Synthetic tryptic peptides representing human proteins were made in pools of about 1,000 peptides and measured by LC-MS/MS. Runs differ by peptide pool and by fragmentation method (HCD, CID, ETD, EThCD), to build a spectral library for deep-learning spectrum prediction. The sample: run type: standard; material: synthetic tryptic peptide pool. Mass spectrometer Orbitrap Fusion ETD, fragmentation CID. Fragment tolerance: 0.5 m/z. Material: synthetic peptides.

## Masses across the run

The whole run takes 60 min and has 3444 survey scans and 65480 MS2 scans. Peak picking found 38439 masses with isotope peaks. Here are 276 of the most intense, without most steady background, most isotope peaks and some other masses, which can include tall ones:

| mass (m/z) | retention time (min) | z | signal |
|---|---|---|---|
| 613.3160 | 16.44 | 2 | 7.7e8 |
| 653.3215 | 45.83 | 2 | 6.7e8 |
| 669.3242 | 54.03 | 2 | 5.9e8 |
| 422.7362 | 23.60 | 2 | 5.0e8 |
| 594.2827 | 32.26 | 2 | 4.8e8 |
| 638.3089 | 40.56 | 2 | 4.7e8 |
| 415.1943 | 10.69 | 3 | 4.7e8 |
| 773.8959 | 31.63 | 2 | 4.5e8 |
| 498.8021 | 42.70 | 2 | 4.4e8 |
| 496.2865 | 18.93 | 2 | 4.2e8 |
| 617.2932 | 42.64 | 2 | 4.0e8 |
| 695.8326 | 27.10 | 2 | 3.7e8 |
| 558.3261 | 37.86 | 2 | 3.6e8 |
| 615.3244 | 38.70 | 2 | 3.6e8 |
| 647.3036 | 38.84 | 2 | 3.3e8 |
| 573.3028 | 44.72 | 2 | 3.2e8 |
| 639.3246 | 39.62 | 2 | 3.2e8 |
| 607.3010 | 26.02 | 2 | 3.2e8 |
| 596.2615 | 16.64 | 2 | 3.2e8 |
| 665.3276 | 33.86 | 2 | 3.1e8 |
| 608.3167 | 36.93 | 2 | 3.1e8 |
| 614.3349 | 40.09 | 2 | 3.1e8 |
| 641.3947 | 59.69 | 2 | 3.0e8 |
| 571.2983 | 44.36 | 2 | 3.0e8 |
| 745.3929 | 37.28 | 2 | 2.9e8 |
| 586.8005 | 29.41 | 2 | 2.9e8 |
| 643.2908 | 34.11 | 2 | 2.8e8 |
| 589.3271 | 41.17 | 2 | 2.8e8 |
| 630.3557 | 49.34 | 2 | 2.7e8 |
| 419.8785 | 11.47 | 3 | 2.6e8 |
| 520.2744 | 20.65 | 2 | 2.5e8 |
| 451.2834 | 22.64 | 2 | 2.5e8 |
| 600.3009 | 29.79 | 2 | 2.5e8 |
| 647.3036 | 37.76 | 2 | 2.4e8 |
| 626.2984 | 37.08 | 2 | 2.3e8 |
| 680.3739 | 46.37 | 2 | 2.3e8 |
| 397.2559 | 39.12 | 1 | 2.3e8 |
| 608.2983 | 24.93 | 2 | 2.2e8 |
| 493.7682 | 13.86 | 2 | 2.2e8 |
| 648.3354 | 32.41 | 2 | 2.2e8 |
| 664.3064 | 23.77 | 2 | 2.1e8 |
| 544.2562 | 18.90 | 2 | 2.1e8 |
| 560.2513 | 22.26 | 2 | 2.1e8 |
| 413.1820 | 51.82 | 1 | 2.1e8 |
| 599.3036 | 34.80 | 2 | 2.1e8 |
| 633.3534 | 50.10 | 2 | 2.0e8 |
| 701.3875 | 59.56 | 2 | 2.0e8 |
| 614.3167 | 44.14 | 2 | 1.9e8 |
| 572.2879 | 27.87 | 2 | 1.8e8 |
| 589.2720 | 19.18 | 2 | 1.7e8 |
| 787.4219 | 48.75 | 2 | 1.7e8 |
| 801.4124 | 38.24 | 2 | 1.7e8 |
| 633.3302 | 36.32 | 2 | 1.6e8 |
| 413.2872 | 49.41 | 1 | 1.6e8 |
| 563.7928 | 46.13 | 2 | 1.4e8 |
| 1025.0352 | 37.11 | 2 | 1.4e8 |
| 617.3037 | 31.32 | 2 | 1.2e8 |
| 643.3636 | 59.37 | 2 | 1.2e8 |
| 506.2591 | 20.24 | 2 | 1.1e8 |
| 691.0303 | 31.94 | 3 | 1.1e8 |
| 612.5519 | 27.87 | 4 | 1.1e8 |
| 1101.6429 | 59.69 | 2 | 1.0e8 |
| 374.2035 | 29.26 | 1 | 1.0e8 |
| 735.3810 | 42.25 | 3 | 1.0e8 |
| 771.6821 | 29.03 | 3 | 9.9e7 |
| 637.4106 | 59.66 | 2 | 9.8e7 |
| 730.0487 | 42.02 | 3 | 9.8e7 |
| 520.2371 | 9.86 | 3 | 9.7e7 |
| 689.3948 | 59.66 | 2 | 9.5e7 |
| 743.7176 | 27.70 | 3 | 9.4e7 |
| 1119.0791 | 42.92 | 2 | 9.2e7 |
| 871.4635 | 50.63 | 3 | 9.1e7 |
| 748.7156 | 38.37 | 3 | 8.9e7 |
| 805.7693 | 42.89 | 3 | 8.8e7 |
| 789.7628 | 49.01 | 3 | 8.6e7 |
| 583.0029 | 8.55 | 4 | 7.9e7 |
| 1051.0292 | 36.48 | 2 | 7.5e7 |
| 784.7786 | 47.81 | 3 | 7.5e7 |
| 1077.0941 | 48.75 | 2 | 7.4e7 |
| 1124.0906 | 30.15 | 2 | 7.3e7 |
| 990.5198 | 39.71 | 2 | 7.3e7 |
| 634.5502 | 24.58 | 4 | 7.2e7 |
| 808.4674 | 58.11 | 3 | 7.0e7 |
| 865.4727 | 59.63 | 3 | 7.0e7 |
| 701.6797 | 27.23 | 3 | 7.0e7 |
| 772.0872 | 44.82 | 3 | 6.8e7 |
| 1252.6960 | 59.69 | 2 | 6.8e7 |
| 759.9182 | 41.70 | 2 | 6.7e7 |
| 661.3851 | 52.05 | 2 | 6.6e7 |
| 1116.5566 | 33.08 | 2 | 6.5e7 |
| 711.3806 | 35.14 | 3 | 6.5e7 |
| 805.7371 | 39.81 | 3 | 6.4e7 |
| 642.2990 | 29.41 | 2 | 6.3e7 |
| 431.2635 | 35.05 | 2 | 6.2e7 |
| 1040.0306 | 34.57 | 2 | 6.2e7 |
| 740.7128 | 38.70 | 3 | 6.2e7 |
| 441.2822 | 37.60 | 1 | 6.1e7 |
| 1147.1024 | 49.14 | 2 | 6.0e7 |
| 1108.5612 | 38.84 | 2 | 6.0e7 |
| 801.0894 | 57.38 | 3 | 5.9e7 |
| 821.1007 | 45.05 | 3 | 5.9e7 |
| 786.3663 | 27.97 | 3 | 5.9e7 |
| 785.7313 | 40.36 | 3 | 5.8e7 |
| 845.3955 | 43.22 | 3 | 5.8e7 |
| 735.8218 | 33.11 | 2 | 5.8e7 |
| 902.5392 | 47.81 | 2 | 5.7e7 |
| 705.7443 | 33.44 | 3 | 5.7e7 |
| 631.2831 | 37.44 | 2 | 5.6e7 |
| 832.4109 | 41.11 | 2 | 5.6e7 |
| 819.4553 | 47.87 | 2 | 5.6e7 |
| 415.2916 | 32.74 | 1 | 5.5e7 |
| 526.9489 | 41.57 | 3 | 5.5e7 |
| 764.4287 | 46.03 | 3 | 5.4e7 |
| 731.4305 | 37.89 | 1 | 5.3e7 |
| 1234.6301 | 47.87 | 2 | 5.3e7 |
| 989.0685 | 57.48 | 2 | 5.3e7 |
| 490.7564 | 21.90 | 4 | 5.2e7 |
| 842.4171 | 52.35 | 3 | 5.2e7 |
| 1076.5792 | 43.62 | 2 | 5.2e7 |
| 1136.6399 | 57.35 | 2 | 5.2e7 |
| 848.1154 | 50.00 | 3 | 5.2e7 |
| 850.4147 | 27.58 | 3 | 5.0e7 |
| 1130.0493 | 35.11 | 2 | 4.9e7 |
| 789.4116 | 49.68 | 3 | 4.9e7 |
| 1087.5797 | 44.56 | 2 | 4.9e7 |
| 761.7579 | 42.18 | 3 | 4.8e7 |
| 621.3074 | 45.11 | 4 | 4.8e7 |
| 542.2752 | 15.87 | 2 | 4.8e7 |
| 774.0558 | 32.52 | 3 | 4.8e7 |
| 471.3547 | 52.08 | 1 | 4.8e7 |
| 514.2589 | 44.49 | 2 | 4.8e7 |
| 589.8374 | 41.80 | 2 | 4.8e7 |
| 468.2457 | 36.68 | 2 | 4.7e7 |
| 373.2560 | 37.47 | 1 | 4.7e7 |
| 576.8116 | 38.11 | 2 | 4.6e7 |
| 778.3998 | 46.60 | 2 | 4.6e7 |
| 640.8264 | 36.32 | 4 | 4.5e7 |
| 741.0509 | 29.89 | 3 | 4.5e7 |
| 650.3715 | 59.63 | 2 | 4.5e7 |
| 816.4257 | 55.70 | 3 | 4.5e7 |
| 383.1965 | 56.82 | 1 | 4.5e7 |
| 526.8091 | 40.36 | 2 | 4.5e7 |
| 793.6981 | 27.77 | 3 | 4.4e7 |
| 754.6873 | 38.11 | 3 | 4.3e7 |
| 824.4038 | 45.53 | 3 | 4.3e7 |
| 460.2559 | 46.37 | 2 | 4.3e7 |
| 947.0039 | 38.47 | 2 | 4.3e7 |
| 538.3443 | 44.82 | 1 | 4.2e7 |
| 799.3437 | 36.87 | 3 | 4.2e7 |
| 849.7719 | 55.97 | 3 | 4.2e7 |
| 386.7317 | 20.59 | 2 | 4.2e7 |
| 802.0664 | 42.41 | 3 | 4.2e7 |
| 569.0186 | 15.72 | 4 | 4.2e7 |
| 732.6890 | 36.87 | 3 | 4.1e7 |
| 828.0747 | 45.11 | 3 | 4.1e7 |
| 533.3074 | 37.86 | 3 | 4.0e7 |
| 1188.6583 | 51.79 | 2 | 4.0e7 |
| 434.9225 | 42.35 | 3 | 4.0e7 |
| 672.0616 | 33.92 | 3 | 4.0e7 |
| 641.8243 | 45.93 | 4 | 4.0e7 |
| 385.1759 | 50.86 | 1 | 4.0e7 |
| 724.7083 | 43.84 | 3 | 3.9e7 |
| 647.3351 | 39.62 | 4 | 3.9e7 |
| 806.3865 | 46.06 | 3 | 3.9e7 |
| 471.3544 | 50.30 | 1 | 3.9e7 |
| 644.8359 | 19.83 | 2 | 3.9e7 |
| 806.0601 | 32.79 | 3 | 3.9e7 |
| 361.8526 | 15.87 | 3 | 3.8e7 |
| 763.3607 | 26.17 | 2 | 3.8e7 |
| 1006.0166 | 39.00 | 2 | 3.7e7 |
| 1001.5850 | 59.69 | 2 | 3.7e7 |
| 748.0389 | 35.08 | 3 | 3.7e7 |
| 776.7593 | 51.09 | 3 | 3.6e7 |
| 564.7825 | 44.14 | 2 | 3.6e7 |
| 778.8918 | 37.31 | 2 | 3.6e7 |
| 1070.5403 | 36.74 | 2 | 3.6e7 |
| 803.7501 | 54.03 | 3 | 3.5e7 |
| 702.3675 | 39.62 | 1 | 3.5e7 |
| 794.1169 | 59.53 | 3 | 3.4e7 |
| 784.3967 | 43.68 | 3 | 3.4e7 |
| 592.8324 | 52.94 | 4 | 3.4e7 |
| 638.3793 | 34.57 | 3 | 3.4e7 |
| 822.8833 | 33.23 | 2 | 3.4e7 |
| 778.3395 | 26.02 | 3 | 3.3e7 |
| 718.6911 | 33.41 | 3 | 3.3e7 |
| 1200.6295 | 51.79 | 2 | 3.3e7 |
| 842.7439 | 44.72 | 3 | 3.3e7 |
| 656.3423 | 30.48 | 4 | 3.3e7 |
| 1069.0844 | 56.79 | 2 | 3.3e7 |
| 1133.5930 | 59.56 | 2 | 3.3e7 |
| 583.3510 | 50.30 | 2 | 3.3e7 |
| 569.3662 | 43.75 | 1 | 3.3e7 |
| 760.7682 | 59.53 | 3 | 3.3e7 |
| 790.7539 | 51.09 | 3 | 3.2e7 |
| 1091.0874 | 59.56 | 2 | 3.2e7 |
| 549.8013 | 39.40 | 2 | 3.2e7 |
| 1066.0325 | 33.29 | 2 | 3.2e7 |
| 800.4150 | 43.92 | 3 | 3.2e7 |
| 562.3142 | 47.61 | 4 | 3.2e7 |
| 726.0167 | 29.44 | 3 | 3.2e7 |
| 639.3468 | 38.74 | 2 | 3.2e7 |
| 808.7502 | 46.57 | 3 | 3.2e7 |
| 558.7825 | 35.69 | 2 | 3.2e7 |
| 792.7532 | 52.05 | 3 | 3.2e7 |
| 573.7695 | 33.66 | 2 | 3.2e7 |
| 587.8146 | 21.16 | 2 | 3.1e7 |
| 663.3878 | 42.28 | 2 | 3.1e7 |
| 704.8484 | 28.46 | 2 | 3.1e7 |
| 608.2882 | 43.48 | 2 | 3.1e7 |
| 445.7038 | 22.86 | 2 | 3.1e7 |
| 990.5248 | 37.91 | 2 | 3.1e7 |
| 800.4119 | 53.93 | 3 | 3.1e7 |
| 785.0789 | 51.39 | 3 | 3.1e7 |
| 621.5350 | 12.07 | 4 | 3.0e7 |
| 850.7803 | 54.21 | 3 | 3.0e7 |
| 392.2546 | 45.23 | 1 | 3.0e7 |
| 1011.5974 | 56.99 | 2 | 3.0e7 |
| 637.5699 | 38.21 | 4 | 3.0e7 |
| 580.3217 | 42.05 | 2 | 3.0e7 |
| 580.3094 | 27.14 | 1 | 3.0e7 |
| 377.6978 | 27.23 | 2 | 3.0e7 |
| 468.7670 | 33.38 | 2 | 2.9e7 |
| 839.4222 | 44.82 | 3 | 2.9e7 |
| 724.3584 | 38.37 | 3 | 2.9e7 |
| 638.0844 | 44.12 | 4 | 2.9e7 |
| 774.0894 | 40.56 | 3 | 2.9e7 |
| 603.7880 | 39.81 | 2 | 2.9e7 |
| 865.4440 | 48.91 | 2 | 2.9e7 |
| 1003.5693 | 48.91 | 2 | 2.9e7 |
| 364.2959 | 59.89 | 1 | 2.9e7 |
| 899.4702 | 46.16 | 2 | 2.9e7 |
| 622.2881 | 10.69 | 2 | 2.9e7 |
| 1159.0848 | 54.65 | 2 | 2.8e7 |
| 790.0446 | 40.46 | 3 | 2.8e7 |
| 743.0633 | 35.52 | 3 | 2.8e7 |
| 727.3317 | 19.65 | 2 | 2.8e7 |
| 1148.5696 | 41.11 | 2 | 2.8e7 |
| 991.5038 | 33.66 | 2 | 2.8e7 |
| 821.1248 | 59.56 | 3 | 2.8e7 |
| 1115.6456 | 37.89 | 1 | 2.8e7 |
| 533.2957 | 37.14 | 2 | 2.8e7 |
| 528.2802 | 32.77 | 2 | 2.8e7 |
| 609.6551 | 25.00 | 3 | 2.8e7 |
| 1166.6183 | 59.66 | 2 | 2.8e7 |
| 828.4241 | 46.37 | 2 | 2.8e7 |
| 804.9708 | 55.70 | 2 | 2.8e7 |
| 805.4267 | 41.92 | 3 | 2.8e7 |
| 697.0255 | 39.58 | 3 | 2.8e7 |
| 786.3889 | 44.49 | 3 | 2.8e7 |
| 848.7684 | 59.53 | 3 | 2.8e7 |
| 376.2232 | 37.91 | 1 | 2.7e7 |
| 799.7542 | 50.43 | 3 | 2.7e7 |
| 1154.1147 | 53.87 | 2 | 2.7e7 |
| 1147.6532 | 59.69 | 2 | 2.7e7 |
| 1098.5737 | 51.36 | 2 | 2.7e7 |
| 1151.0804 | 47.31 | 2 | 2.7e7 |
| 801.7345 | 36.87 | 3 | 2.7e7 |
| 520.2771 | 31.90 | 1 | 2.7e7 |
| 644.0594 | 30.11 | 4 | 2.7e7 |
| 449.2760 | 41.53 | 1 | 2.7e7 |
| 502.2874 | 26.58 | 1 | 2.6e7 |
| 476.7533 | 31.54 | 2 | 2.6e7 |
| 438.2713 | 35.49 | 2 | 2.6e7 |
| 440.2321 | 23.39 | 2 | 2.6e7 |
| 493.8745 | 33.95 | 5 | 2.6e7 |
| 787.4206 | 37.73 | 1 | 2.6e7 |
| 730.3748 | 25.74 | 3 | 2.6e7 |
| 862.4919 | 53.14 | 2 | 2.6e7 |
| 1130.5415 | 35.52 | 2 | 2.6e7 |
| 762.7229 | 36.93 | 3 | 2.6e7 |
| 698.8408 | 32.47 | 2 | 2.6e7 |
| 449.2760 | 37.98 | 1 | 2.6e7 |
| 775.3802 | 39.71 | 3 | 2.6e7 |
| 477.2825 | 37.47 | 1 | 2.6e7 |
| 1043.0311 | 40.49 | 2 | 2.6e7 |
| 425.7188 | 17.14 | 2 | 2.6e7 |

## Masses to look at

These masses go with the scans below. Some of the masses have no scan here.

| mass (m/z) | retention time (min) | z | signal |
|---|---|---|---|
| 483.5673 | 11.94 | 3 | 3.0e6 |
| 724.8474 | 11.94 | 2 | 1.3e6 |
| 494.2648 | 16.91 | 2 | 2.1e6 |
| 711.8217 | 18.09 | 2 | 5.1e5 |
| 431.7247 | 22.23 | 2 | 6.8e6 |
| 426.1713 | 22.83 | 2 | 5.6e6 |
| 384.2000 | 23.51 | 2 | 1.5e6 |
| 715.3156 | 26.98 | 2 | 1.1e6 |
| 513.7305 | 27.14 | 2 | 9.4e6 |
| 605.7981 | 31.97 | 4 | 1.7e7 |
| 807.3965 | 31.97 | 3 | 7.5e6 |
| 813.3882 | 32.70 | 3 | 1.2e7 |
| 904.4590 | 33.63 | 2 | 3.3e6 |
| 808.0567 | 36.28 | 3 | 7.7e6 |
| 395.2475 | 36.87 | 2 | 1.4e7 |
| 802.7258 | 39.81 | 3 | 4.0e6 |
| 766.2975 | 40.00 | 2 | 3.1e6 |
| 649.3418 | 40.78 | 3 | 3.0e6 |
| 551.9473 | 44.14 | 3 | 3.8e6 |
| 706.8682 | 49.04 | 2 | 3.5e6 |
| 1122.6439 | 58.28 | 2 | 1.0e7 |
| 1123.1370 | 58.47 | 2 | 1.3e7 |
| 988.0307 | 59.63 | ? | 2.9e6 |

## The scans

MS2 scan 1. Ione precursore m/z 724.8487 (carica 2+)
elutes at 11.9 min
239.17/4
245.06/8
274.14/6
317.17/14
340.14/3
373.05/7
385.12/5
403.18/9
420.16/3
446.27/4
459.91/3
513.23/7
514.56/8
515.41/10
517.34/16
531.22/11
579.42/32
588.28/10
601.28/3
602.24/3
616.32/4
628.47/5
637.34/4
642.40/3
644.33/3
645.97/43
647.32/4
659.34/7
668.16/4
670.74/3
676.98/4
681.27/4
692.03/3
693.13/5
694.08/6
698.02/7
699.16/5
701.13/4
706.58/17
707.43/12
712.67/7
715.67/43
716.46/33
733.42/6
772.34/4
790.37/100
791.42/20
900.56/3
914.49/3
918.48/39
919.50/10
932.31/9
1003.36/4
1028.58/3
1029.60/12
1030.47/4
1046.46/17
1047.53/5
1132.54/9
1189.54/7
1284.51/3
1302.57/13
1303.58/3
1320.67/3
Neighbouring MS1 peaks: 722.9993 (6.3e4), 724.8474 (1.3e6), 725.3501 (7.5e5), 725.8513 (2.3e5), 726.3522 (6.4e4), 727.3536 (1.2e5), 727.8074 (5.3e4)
Labelled peaks: [(317.17, "y3"), (446.27, "y4"), (517.34, "y5"), (733.42, "y7"), (790.37, "y8"), (918.48, "y9"), (459.91, "y9++"), (1046.46, "y10"), (588.28, "y11++"), (645.97, "y12++"), (274.14, "b3"), (403.18, "b4"), (531.22, "b5"), (659.34, "b6"), (932.31, "b9"), (1003.36, "b10"), (1132.54, "b11"), (1189.54, "b12"), (1302.57, "b13"), (772.34, "y8-H2O"), (900.56, "y9-H2O"), (1028.58, "y10-H2O"), (1029.60, "y10-NH3"), (579.42, "y11-H2O++"), (385.12, "b4-H2O"), (513.23, "b5-H2O"), (642.40, "b6-NH3"), (914.49, "b9-H2O"), (1284.51, "b13-H2O"), (715.67, "parent-H2O++"), (791.42, "y8 isotope"), (919.50, "y9 isotope"), (1030.47, "y10-NH3 isotope"), (1047.53, "y10 isotope"), (1303.58, "b13 isotope")]
Best hit: SADEQKGSEAEGLK, high

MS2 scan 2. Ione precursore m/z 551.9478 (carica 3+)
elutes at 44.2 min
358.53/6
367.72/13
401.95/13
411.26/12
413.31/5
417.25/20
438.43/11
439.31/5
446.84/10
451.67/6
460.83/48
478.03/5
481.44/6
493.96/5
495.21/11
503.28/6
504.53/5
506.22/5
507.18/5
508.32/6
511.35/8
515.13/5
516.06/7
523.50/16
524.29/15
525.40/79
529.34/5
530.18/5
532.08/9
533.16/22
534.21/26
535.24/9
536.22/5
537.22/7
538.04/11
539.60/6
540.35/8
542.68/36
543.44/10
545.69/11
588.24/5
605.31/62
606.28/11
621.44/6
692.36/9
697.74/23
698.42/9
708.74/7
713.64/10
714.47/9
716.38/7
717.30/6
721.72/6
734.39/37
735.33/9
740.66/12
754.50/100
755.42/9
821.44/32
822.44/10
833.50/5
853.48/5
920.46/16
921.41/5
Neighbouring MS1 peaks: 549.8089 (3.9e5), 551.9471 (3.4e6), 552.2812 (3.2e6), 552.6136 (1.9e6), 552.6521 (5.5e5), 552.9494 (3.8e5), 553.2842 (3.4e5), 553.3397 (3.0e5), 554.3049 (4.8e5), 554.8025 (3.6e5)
Labelled peaks: [(605.31, "y5"), (734.39, "y6"), (367.72, "y6++"), (833.50, "y7"), (417.25, "y7++"), (713.64, "y13++"), (621.44, "b6"), (692.36, "b7"), (821.44, "b8"), (411.26, "b8++"), (920.46, "b9"), (460.83, "b9++"), (525.40, "b10++"), (697.74, "b13++"), (754.50, "b14++"), (716.38, "y6-H2O"), (606.28, "y5 isotope"), (735.33, "y6 isotope"), (822.44, "b8 isotope"), (921.41, "b9 isotope")]
Best hit: DLAHLAAEVEGKC(cam)LQ, high

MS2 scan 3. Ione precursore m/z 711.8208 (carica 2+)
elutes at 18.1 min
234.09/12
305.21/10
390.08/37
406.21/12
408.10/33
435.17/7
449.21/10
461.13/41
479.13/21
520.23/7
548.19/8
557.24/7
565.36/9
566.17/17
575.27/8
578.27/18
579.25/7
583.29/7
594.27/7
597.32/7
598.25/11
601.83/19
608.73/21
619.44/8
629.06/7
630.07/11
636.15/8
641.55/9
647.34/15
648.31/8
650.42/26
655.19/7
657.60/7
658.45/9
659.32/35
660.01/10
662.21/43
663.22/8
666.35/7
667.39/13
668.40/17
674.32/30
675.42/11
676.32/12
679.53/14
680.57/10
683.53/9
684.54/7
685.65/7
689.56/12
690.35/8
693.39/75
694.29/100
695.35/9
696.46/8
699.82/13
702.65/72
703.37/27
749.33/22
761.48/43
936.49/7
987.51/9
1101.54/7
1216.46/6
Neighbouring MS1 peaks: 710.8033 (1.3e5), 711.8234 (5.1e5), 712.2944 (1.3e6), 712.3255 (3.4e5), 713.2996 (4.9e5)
Labelled peaks: [(565.36, "y5"), (662.21, "y6"), (749.33, "y7"), (601.83, "y11++"), (575.27, "b5"), (674.32, "b6"), (761.48, "b7"), (987.51, "b9"), (1101.54, "b10"), (1216.46, "b11"), (659.32, "b12++"), (548.19, "y5-NH3"), (557.24, "b5-H2O"), (702.65, "parent-H2O++"), (663.22, "y6 isotope"), (675.42, "b6 isotope")]
Best hit: YGPEKVSPENDTS, high

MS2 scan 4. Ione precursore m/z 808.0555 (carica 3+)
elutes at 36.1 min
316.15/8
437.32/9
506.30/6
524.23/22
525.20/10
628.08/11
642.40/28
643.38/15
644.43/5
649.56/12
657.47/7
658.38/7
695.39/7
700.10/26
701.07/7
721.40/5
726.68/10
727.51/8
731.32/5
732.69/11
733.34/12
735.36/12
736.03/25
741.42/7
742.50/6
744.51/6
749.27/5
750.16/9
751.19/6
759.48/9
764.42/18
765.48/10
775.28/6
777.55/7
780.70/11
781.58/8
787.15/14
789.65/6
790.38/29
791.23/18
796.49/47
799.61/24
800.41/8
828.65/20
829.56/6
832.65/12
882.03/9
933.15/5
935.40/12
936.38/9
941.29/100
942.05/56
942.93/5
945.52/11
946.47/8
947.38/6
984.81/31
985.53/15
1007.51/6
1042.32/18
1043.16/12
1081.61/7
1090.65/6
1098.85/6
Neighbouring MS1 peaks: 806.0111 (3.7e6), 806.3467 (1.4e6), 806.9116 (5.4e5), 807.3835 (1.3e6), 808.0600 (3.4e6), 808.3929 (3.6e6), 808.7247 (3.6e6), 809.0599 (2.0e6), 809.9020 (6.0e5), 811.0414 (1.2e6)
Labelled peaks: [(642.40, "y6"), (741.42, "y7"), (945.52, "y9"), (649.56, "y12++"), (700.10, "y13++"), (735.36, "y14++"), (828.65, "y15++"), (941.29, "y17++"), (984.81, "y18++"), (1042.32, "y19++"), (1098.85, "y20++"), (524.23, "b5-H2O"), (749.27, "b7-H2O"), (935.40, "b8-H2O"), (1007.51, "b9-NH3"), (882.03, "b16-H2O++"), (525.20, "b5-H2O isotope"), (643.38, "y6 isotope"), (936.38, "b8-H2O isotope"), (946.47, "y9 isotope")]
Best hit: EPLDSPQWATHSQGM(ox)VPGMLPK, fairly high

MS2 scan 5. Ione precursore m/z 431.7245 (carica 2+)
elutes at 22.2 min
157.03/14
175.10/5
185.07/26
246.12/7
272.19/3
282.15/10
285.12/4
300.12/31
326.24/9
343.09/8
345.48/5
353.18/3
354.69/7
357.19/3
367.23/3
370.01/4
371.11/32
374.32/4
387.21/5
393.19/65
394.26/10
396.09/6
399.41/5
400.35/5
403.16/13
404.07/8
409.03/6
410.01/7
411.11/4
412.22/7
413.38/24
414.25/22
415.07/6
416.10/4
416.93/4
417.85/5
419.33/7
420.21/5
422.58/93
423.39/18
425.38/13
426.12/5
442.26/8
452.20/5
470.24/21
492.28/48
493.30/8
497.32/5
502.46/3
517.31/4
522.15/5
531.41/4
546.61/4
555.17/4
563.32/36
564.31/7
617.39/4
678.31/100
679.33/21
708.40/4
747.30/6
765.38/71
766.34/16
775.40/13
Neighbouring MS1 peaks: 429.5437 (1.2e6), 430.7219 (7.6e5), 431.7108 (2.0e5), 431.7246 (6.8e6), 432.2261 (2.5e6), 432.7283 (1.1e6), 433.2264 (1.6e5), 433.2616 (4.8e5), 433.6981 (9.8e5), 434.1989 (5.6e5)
Labelled peaks: [(175.10, "y1"), (246.12, "y2"), (393.19, "y3"), (492.28, "y4"), (563.32, "y5"), (678.31, "y6"), (765.38, "y7"), (185.07, "b2"), (300.12, "b3"), (371.11, "b4"), (470.24, "b5"), (617.39, "b6"), (747.30, "y7-H2O"), (353.18, "b4-H2O"), (452.20, "b5-H2O"), (272.19, "a3"), (442.26, "a5"), (157.03, "a2 or y1-H2O"), (282.15, "b3-H2O or y5++"), (422.58, "parent-H2O++"), (394.26, "y3 isotope"), (493.30, "y4 isotope"), (564.31, "y5 isotope"), (679.33, "y6 isotope"), (766.34, "y7 isotope")]
Best hit: PSDAVFAR, high

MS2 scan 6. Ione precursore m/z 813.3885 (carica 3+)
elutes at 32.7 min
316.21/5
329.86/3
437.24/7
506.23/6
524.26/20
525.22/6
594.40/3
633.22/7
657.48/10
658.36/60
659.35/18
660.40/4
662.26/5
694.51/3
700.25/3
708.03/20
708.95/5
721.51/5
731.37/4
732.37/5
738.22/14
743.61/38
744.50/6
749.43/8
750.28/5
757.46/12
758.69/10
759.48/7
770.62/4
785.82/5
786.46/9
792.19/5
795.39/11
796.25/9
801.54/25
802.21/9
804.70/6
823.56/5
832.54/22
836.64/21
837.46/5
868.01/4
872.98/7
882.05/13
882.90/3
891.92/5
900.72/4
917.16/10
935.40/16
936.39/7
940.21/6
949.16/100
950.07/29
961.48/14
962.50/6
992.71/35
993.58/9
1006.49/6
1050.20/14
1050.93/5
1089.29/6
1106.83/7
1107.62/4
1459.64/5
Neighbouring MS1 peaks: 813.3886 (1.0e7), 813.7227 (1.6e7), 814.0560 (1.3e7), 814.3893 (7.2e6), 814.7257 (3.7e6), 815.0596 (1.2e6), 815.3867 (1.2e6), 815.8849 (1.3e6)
Compared with scan 4, this peptide measures about 16.00 Da heavier. Shifted by that mass, divided by the ion's charge: scan 4's y6 to 658.36, y7 to 757.46, y9 to 961.48, y12++ to 657.48, y13++ to 708.03.
Labelled peaks: [(658.36, "y6"), (329.86, "y6++"), (757.46, "y7"), (961.48, "y9"), (657.48, "y12++"), (708.03, "y13++"), (743.61, "y14++"), (836.64, "y15++"), (900.72, "y16++"), (949.16, "y17++"), (992.71, "y18++"), (1050.20, "y19++"), (1106.83, "y20++"), (738.22, "y20+++"), (437.24, "b4-H2O"), (524.26, "b5-H2O"), (749.43, "b7-H2O"), (935.40, "b8-H2O"), (1006.49, "b9-H2O"), (1459.64, "b13-H2O"), (832.54, "b15-H2O++"), (882.05, "b16-H2O++"), (525.22, "b5-H2O isotope"), (659.35, "y6 isotope"), (962.50, "y9 isotope")]
Best hit: EPLDSPQWATHSQGM(ox)VPGM(ox)LPK, high

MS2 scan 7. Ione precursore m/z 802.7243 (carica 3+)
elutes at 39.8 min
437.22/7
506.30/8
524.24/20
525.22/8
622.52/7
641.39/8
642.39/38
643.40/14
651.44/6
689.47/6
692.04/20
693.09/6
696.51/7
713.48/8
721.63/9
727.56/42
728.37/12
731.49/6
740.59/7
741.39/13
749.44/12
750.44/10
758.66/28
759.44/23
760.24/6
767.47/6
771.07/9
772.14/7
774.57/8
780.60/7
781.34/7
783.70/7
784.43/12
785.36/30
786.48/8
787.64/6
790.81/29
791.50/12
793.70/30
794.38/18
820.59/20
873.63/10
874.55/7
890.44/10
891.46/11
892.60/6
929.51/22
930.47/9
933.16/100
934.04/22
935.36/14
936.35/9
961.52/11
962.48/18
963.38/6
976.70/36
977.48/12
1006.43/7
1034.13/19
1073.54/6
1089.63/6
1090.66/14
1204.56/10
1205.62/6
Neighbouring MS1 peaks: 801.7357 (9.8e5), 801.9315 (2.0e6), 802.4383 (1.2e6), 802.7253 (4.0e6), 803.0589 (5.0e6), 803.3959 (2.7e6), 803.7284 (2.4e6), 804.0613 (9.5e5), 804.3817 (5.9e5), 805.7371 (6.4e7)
Compared with scan 4, the neutral mass is about 15.99 Da lighter. Shared peaks include that scan's y6 and y7. Moved by the same mass, divided by the ion's charge: scan 4's y9 to 929.51, y12++ to 641.39, y13++ to 692.04, y14++ to 727.56, y15++ to 820.59.
Labelled peaks: [(642.39, "y6"), (741.39, "y7"), (929.51, "y9"), (641.39, "y12++"), (692.04, "y13++"), (727.56, "y14++"), (820.59, "y15++"), (933.16, "y17++"), (976.70, "y18++"), (1034.13, "y19++"), (1090.66, "y20++"), (767.47, "b7"), (524.24, "b5-H2O"), (749.44, "b7-H2O"), (935.36, "b8-H2O"), (1006.43, "b9-H2O"), (525.22, "b5-H2O isotope"), (643.40, "y6 isotope"), (930.47, "y9 isotope"), (936.35, "b8-H2O isotope")]
Best hit: EPLDSPQWATHSQGMVPGMLPK, high

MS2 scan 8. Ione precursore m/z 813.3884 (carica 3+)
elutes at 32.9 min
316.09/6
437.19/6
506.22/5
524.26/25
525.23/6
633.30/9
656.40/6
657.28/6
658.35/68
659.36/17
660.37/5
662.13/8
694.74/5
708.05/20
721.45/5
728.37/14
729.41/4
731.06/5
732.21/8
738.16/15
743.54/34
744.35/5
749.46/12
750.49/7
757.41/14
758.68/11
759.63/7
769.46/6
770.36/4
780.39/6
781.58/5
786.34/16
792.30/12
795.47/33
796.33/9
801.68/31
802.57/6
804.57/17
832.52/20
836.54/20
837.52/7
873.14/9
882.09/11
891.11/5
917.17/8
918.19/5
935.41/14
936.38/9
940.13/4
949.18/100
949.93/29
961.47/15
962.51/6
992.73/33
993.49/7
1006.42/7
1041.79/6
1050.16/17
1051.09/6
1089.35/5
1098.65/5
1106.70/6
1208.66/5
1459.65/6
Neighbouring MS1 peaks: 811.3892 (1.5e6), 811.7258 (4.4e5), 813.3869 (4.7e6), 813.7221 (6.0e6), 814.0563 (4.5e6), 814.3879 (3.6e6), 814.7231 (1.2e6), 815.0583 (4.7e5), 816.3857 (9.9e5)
The same precursor as scan 6 and at about the same time. Shared peaks include scan 6's y13++, y14++, y15++, y17++, y18++, y19++, y20++ and y20+++.
Labelled peaks: [(658.35, "y6"), (757.41, "y7"), (961.47, "y9"), (657.28, "y12++"), (708.05, "y13++"), (743.54, "y14++"), (836.54, "y15++"), (949.18, "y17++"), (633.30, "y17+++"), (992.73, "y18++"), (662.13, "y18+++"), (1050.16, "y19++"), (1106.70, "y20++"), (738.16, "y20+++"), (891.11, "b16++"), (437.19, "b4-H2O"), (524.26, "b5-H2O"), (749.46, "b7-H2O"), (935.41, "b8-H2O"), (1006.42, "b9-H2O"), (1459.65, "b13-H2O"), (832.52, "b15-H2O++"), (882.09, "b16-H2O++"), (525.23, "b5-H2O isotope"), (659.36, "y6 isotope"), (750.49, "b7-H2O isotope"), (936.38, "b8-H2O isotope"), (962.51, "y9 isotope")]
Best hit: EPLDSPQWATHSQGM(ox)VPGM(ox)LPK, high

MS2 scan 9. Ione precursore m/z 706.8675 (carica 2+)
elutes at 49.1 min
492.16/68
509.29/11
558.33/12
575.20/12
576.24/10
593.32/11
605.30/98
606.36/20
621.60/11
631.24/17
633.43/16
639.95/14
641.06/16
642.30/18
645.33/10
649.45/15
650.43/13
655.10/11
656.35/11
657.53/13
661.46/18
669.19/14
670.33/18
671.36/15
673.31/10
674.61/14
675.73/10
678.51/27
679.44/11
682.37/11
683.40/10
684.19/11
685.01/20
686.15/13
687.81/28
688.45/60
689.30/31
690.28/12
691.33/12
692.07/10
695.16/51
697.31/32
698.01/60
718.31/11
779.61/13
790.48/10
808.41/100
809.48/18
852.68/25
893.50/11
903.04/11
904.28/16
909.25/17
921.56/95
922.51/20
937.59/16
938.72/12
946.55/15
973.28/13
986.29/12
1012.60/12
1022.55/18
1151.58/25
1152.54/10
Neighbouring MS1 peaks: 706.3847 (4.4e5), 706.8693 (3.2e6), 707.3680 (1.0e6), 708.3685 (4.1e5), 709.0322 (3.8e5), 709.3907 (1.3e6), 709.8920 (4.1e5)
Labelled peaks: [(492.16, "y5"), (605.30, "y6"), (718.31, "y7"), (509.29, "b6"), (808.41, "b9"), (921.56, "b10"), (1022.55, "b11"), (1151.58, "b12"), (698.01, "parent-H2O++"), (606.36, "y6 isotope"), (809.48, "b9 isotope"), (922.51, "b10 isotope"), (1152.54, "b12 isotope")]
Best hit: ALPGGLDAIITEGGE, fairly high

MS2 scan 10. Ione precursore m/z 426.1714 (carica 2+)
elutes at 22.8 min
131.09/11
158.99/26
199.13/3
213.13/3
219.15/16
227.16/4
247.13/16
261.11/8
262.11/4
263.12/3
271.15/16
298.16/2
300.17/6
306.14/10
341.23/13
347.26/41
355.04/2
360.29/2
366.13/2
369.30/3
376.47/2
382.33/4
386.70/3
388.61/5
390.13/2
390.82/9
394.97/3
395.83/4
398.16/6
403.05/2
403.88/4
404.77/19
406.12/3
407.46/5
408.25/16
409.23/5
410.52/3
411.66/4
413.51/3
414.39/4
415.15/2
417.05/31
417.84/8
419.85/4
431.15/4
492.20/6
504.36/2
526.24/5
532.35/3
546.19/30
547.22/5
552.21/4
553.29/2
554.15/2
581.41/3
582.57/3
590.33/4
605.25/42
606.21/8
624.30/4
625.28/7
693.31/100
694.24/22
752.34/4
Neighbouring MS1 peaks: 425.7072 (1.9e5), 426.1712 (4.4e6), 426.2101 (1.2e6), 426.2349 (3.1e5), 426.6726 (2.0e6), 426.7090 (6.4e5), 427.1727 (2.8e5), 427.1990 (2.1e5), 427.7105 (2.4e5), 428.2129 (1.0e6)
Labelled peaks: [(213.13, "y2"), (300.17, "y3"), (431.15, "y4"), (546.19, "y5"), (693.31, "y6"), (347.26, "y6++"), (158.99, "b2"), (306.14, "b3"), (552.21, "b5"), (131.09, "a2"), (417.05, "parent-H2O++"), (547.22, "y5 isotope"), (694.24, "y6 isotope")]
Best hit: SAFDMSHG, high

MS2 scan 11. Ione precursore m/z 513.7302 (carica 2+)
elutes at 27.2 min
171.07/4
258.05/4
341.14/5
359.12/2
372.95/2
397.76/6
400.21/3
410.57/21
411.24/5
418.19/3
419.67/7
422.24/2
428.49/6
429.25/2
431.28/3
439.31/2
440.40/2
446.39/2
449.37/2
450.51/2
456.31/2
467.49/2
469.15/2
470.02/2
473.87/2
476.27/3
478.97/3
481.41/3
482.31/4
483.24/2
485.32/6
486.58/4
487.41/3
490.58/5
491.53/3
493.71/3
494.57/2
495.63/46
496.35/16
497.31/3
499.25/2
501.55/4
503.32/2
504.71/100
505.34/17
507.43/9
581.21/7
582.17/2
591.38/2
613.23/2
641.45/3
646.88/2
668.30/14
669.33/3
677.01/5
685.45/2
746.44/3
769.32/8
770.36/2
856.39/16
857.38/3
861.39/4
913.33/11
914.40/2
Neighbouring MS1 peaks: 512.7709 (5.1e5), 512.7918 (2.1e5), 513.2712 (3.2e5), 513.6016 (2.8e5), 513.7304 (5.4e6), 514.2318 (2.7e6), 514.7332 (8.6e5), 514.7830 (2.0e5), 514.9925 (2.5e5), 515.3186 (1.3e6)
Labelled peaks: [(418.19, "y3"), (581.21, "y4"), (668.30, "y5"), (769.32, "y6"), (856.39, "y7"), (913.33, "y8"), (171.07, "b2"), (258.05, "b3"), (359.12, "b4"), (746.44, "b7"), (861.39, "b8"), (400.21, "y3-H2O"), (341.14, "b4-H2O"), (504.71, "parent-H2O++"), (582.17, "y4 isotope"), (669.33, "y5 isotope"), (770.36, "y6 isotope"), (857.38, "y7 isotope"), (914.40, "y8 isotope")]
Best hit: LGSTSYHDF, high

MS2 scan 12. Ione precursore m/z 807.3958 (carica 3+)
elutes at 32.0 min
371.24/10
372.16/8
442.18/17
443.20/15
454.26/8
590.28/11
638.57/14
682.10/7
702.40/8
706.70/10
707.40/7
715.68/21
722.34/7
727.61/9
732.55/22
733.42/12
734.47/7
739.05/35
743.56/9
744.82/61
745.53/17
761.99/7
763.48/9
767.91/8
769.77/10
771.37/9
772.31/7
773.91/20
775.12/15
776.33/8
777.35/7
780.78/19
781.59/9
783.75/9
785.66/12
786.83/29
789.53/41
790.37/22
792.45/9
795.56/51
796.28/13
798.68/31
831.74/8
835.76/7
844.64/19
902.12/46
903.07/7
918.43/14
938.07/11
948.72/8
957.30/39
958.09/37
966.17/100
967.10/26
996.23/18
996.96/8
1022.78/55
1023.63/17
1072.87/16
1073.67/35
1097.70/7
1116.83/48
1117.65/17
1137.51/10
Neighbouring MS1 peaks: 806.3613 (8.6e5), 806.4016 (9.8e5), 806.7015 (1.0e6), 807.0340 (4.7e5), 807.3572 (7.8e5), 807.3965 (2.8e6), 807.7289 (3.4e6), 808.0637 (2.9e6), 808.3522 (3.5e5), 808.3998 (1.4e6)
Labelled peaks: [(918.43, "y8"), (638.57, "y12++"), (780.78, "y14++"), (844.64, "y15++"), (902.12, "y16++"), (966.17, "y17++"), (1022.78, "y18++"), (682.10, "y18+++"), (1116.83, "y20++"), (744.82, "y20+++"), (773.91, "y21+++"), (1137.51, "b21++"), (1072.87, "b20++ or y19++")]
Best hit: TSSTIQDQFHSAAKNLQAESEK, high

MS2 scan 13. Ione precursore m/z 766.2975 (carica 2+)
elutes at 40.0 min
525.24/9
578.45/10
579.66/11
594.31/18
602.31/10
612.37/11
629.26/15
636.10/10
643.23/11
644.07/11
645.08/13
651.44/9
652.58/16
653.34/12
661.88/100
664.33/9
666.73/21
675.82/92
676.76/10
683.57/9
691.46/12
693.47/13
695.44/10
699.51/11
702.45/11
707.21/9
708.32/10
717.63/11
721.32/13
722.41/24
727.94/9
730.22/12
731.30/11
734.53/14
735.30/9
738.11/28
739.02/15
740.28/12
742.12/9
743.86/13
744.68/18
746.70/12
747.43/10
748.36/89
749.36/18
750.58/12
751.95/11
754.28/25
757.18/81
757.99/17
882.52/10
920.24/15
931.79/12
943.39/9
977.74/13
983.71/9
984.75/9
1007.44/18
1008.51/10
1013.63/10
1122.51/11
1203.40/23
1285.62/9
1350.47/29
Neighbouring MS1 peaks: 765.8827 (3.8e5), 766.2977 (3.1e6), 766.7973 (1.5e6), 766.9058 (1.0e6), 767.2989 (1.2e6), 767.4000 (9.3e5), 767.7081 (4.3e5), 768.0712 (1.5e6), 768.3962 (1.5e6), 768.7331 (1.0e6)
Labelled peaks: [(629.26, "y4"), (920.24, "y6"), (1007.44, "y7"), (1122.51, "y8"), (1285.62, "y9"), (643.23, "y9++"), (525.24, "b4"), (1203.40, "b9"), (1350.47, "b10"), (675.82, "b10++"), (740.28, "y5-NH3"), (1008.51, "y7 isotope")]
Best hit: MDYDSYQHYFY, high

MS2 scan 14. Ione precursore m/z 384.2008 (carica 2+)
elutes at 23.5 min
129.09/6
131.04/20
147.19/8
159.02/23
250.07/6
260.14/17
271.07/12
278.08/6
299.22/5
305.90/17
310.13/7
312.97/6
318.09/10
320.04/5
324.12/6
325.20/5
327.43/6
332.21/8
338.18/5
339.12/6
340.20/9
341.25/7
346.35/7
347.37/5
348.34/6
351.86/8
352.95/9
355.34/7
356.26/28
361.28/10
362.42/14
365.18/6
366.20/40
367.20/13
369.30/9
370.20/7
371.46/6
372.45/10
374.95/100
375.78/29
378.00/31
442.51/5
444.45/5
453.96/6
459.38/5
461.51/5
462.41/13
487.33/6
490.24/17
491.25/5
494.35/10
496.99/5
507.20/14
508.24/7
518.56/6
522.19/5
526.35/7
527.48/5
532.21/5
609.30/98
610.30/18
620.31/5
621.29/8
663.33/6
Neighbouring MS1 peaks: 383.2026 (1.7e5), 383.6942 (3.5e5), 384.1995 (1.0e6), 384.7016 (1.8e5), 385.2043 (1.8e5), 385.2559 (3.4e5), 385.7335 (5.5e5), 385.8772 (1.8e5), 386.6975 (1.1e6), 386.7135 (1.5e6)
Labelled peaks: [(147.19, "y1"), (260.14, "y2"), (494.35, "y4"), (609.30, "y5"), (159.02, "b2"), (621.29, "b6"), (129.09, "y1-H2O"), (663.33, "y6-NH3"), (490.24, "b5-H2O"), (131.04, "a2"), (374.95, "parent-H2O++"), (491.25, "b5-H2O isotope"), (610.30, "y5 isotope")]
Best hit: SADSFIK, fairly high

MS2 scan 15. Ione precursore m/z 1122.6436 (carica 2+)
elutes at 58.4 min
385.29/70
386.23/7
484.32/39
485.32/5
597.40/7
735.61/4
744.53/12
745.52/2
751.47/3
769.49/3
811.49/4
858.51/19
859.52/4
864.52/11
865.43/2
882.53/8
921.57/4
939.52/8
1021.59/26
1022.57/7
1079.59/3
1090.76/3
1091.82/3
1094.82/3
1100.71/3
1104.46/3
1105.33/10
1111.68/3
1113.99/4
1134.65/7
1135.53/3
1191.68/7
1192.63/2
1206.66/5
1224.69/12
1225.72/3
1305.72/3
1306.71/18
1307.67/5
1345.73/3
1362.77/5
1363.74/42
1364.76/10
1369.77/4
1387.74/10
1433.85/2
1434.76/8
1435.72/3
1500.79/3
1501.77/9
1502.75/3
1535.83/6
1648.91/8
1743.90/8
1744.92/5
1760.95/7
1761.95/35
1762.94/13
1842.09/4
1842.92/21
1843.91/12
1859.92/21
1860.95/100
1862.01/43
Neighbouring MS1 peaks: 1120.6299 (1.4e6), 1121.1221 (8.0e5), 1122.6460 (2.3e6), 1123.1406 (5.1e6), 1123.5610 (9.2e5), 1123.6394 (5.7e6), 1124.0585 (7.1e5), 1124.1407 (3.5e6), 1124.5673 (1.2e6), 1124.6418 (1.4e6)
Labelled peaks: [(385.29, "y3"), (484.32, "y4"), (597.40, "y5"), (744.53, "y6"), (858.51, "y7"), (1021.59, "y8"), (1134.65, "y9"), (1191.68, "y10"), (1305.72, "y11"), (1362.77, "y12"), (1433.85, "y13"), (811.49, "b8"), (882.53, "b9"), (939.52, "b10"), (1500.79, "b15"), (1760.95, "b17"), (1859.92, "b18"), (1345.73, "y12-NH3"), (864.52, "b9-H2O"), (921.57, "b10-H2O"), (1206.66, "b13-NH3"), (1369.77, "b14-NH3"), (1743.90, "b17-NH3"), (1842.09, "b18-H2O"), (1842.92, "b18-NH3"), (386.23, "y3 isotope"), (485.32, "y4 isotope"), (745.52, "y6 isotope"), (859.52, "y7 isotope"), (865.43, "b9-H2O isotope"), (1022.57, "y8 isotope"), (1135.53, "y9 isotope"), (1192.63, "y10 isotope"), (1744.92, "b17-NH3 isotope"), (1843.91, "b18-NH3 isotope")]
Best hit: LIIVAAETAGNGLYNFIVPLR, high

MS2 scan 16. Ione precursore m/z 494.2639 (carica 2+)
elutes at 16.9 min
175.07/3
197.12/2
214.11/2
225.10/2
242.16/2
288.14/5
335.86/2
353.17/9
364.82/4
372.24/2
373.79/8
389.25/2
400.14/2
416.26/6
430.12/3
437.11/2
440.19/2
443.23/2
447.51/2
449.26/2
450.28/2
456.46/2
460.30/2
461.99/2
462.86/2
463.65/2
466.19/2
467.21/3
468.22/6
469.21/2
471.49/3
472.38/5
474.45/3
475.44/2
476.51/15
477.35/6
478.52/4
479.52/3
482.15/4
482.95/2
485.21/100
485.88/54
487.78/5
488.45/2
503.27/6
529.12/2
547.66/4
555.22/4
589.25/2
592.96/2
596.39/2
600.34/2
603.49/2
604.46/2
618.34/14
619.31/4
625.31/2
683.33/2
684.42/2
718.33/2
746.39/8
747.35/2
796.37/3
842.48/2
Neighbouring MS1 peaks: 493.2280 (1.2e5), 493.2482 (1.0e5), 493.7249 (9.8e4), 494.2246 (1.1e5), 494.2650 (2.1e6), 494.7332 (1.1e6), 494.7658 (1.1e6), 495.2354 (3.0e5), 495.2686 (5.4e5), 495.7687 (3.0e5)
Labelled peaks: [(175.07, "y1"), (288.14, "y2"), (416.26, "y3"), (503.27, "y4"), (618.34, "y5"), (746.39, "y6"), (242.16, "b2"), (600.34, "y5-H2O"), (842.48, "y7-NH3"), (353.17, "b3-NH3"), (467.21, "b4-H2O"), (468.22, "b4-NH3"), (555.22, "b5-NH3"), (683.33, "b6-NH3"), (796.37, "b7-NH3"), (469.21, "b4-NH3 isotope"), (619.31, "y5 isotope"), (747.35, "y6 isotope")]
Best hit: QIQDSQLR, high

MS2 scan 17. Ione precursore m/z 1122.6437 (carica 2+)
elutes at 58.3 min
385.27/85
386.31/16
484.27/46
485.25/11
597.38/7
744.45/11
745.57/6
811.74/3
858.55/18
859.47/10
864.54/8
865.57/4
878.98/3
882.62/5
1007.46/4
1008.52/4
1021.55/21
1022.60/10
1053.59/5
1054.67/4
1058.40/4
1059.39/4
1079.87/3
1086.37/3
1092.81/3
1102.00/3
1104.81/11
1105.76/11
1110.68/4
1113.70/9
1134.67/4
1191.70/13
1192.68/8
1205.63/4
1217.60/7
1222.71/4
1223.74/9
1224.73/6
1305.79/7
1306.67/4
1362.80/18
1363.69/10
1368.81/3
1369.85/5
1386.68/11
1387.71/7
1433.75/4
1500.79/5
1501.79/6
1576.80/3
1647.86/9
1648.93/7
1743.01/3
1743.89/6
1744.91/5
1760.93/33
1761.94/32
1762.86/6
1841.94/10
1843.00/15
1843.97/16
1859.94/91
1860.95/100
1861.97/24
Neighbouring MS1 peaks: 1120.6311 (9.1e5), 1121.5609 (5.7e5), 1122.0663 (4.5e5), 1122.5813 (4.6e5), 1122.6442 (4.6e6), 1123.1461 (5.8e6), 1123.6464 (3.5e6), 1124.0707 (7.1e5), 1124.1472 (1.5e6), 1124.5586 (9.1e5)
The same precursor as scan 15 and at about the same time. Shared peaks include that scan's y6, y7, y8, y9, y10, y11, y12 and y13.
Labelled peaks: [(385.27, "y3"), (484.27, "y4"), (597.38, "y5"), (744.45, "y6"), (858.55, "y7"), (1021.55, "y8"), (1134.67, "y9"), (1191.70, "y10"), (1305.79, "y11"), (1362.80, "y12"), (1433.75, "y13"), (882.62, "b9"), (1053.59, "b11"), (1110.68, "b12"), (1223.74, "b13"), (1386.68, "b14"), (1500.79, "b15"), (1647.86, "b16"), (1760.93, "b17"), (1859.94, "b18"), (864.54, "b9-H2O"), (1205.63, "b13-H2O"), (1368.81, "b14-H2O"), (1369.85, "b14-NH3"), (1743.01, "b17-H2O"), (1743.89, "b17-NH3"), (1841.94, "b18-H2O"), (1843.00, "b18-NH3"), (1113.70, "parent-H2O++"), (386.31, "y3 isotope"), (485.25, "y4 isotope"), (745.57, "y6 isotope"), (859.47, "y7 isotope"), (865.57, "b9-H2O isotope"), (1022.60, "y8 isotope"), (1054.67, "b11 isotope"), (1192.68, "y10 isotope"), (1224.73, "b13 isotope"), (1306.67, "y11 isotope"), (1363.69, "y12 isotope"), (1387.71, "b14 isotope"), (1648.93, "b16 isotope"), (1744.91, "b17-NH3 isotope"), (1761.94, "b17 isotope"), (1843.97, "b18-NH3 isotope"), (1860.95, "b18 isotope")]
Best hit: LIIVAAETAGNGLYNFIVPLR, high

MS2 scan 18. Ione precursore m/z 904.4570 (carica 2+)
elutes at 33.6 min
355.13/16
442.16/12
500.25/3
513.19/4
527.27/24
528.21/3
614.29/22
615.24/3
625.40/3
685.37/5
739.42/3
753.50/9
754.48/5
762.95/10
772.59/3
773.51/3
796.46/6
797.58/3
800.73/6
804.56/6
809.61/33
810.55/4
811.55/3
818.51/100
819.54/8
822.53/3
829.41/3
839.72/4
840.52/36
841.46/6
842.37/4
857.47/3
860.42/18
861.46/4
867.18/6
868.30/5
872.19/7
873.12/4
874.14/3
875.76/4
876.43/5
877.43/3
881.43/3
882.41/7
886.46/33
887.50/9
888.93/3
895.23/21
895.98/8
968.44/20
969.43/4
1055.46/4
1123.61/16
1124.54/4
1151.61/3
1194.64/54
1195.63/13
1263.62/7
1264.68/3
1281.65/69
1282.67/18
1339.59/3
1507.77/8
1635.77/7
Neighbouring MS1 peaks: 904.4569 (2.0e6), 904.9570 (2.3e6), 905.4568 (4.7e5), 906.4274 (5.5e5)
Labelled peaks: [(527.27, "y5"), (614.29, "y6"), (685.37, "y7"), (968.44, "y9"), (1055.46, "y10"), (1339.59, "y12"), (625.40, "b6"), (753.50, "b7"), (840.52, "b8"), (1123.61, "b10"), (1194.64, "b11"), (1281.65, "b12"), (1507.77, "b14"), (1635.77, "b15"), (818.51, "b15++"), (822.53, "b8-H2O"), (1263.62, "b12-H2O"), (809.61, "b15-H2O++"), (895.23, "parent-H2O++"), (528.21, "y5 isotope"), (615.24, "y6 isotope"), (754.48, "b7 isotope"), (841.46, "b8 isotope"), (969.43, "y9 isotope"), (1124.54, "b10 isotope"), (1195.63, "b11 isotope"), (1282.67, "b12 isotope")]
Best hit: GLGLQRQSPWASPEQPG, high

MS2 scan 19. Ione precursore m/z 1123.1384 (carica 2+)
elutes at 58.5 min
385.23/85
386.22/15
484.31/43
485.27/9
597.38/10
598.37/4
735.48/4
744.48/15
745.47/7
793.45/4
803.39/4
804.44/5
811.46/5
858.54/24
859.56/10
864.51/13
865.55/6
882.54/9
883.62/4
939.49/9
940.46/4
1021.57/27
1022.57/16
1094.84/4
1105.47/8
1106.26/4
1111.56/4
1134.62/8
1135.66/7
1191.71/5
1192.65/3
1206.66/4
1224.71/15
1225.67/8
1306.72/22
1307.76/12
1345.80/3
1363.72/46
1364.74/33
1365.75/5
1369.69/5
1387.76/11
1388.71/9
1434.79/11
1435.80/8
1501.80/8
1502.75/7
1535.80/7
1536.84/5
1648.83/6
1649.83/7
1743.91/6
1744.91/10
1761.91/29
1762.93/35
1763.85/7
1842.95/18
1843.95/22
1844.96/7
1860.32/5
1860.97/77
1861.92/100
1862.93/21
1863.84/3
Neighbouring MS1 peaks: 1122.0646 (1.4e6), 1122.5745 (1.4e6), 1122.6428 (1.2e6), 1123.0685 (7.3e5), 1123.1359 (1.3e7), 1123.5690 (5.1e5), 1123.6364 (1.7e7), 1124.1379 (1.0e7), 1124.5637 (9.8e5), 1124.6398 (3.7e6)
Relative to scan 17, this peptide measures about 0.99 Da heavier. Shared peaks include scan 17's y3, y4, y5, y6, y7, y8, y9 and y10.
Labelled peaks: [(385.23, "y3"), (484.31, "y4"), (597.38, "y5"), (744.48, "y6"), (858.54, "y7"), (1021.57, "y8"), (1134.62, "y9"), (1191.71, "y10"), (1306.72, "y11"), (1363.72, "y12"), (1434.79, "y13"), (1535.80, "y14"), (811.46, "b8"), (882.54, "b9"), (939.49, "b10"), (1111.56, "b12"), (1224.71, "b13"), (1387.76, "b14"), (1501.80, "b15"), (1648.83, "b16"), (1761.91, "b17"), (1860.97, "b18"), (1345.80, "y12-H2O"), (793.45, "b8-H2O"), (864.51, "b9-H2O"), (1206.66, "b13-H2O"), (1369.69, "b14-H2O"), (1743.91, "b17-H2O"), (1744.91, "b17-NH3"), (1842.95, "b18-H2O"), (1843.95, "b18-NH3"), (386.22, "y3 isotope"), (485.27, "y4 isotope"), (598.37, "y5 isotope"), (745.47, "y6 isotope"), (859.56, "y7 isotope"), (865.55, "b9-H2O isotope"), (883.62, "b9 isotope"), (940.46, "b10 isotope"), (1022.57, "y8 isotope"), (1135.66, "y9 isotope"), (1192.65, "y10 isotope"), (1225.67, "b13 isotope"), (1307.76, "y11 isotope"), (1364.74, "y12 isotope"), (1388.71, "b14 isotope"), (1435.80, "y13 isotope"), (1502.75, "b15 isotope"), (1536.84, "y14 isotope"), (1649.83, "b16 isotope"), (1762.93, "b17 isotope"), (1844.96, "b18-NH3 isotope"), (1861.92, "b18 isotope")]
Best hit: LIIVAAETAGN(deam)GLYNFIVPLR, fairly high

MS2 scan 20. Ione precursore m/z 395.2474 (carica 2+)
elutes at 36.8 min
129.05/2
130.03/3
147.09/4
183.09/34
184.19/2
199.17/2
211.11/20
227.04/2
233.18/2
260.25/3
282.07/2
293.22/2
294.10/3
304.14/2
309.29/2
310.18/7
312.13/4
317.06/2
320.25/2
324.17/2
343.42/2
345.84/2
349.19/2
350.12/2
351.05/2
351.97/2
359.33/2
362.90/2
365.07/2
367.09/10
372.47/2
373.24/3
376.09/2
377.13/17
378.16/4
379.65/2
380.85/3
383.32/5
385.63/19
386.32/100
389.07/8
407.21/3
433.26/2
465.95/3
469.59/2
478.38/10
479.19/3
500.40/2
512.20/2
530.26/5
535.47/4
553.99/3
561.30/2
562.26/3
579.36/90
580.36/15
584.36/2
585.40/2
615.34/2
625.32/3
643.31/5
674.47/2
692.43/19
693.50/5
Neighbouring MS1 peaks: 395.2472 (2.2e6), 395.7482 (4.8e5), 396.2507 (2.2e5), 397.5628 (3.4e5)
Labelled peaks: [(147.09, "y1"), (260.25, "y2"), (407.21, "y3"), (478.38, "y4"), (579.36, "y5"), (692.43, "y6"), (211.11, "b2"), (312.13, "b3"), (383.32, "b4"), (530.26, "b5"), (643.31, "b6"), (129.05, "y1-H2O"), (130.03, "y1-NH3"), (562.26, "y5-NH3"), (674.47, "y6-H2O"), (294.10, "b3-H2O"), (512.20, "b5-H2O"), (625.32, "b6-H2O"), (183.09, "a2"), (615.34, "a6"), (386.32, "parent-H2O++"), (479.19, "y4 isotope"), (580.36, "y5 isotope"), (693.50, "y6 isotope")]
Best hit: PLTAFLK, high

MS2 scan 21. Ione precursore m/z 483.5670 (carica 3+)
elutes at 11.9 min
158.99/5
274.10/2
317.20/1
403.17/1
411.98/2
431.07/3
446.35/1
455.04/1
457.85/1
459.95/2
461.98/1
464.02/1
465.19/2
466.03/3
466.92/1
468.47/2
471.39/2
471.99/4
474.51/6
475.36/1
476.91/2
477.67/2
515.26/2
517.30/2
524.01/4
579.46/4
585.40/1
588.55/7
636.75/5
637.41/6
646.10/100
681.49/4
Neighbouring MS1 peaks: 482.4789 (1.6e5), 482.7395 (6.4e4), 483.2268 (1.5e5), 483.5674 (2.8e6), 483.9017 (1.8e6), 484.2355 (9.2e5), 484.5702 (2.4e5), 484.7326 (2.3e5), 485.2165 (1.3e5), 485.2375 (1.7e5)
Labelled peaks: [(517.30, "y5"), (524.01, "y10++"), (588.55, "y11++"), (431.07, "y12+++"), (681.49, "y13++"), (158.99, "b2"), (636.75, "y12-H2O++"), (646.10, "y12++ or y6"), (477.67, "parent-H2O+++")]
Best hit: SADEQKGSEAEGLK, high

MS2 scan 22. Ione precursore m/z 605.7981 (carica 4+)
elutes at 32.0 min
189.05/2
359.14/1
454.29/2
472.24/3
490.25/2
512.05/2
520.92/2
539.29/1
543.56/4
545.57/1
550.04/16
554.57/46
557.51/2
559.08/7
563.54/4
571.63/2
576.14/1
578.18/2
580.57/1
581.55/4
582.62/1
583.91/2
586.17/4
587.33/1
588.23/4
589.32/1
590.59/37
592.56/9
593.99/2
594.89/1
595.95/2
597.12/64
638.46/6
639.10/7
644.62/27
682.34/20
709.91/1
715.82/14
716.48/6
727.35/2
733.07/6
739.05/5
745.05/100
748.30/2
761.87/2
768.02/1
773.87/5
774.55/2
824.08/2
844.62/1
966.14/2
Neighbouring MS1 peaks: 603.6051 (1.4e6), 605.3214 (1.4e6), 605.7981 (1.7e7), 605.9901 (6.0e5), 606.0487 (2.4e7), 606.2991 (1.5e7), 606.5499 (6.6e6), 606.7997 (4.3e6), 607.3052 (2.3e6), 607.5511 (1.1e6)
Same neutral mass as scan 12, in a different charge state and at about the same time. Recurring here: scan 12's y18+++, y20+++ and y21+++.
Labelled peaks: [(644.62, "y17+++"), (682.34, "y18+++"), (745.05, "y20+++"), (773.87, "y21+++"), (189.05, "b2"), (472.24, "b5-H2O"), (715.82, "y19+++ or b20+++")]
Best hit: TSSTIQDQFHSAAKNLQAESEK, high

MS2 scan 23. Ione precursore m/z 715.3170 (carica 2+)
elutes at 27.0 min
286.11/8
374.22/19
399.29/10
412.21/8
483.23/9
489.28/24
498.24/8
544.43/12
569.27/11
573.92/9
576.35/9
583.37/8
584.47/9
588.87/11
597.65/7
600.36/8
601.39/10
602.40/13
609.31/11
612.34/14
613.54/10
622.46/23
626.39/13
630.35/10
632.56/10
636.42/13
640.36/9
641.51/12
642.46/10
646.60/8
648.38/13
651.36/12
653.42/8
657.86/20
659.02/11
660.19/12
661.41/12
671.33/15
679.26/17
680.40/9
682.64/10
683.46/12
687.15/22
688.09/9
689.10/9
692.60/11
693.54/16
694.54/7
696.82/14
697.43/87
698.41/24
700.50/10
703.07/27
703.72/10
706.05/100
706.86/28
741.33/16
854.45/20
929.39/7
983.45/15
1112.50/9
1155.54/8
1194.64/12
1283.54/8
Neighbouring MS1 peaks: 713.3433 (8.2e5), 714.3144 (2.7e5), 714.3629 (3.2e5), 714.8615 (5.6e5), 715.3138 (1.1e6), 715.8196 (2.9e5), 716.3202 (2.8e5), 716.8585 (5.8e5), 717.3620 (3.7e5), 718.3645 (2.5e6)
Labelled peaks: [(412.21, "y3"), (483.23, "y4"), (612.34, "y5"), (741.33, "y6"), (854.45, "y7"), (983.45, "y8"), (1112.50, "y9"), (622.46, "y10++"), (657.86, "y11++"), (576.35, "b5"), (1155.54, "b10"), (1283.54, "b11"), (671.33, "b6-H2O"), (929.39, "b8-H2O"), (706.05, "parent-H2O++")]
Best hit: DAMEELEEAHQK, high

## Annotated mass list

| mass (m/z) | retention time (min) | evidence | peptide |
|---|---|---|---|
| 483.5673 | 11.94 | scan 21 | SADEQKGSEAEGLK |
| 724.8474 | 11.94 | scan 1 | SADEQKGSEAEGLK |
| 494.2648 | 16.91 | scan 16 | QIQDSQLR |
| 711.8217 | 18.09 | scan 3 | YGPEKVSPENDTS |
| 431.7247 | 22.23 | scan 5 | PSDAVFAR |
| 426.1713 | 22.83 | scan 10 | SAFDMSHG |
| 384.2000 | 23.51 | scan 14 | SADSFIK |
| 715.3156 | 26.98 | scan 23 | DAMEELEEAHQK |
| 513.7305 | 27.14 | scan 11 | LGSTSYHDF |
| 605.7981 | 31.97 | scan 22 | TSSTIQDQFHSAAKNLQAESEK |
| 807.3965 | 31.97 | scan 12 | TSSTIQDQFHSAAKNLQAESEK |
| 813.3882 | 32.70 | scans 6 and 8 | EPLDSPQWATHSQGM(ox)VPGM(ox)LPK |
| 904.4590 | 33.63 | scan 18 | GLGLQRQSPWASPEQPG |
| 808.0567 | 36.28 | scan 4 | EPLDSPQWATHSQGM(ox)VPGMLPK |
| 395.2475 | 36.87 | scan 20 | PLTAFLK |
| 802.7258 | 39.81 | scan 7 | EPLDSPQWATHSQGMVPGMLPK |
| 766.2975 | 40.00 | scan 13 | MDYDSYQHYFY |
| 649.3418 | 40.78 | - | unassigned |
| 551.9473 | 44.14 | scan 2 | DLAHLAAEVEGKC(cam)LQ |
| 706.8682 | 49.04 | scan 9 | ALPGGLDAIITEGGE |
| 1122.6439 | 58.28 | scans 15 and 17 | LIIVAAETAGNGLYNFIVPLR |
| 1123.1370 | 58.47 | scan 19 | LIIVAAETAGN(deam)GLYNFIVPLR |
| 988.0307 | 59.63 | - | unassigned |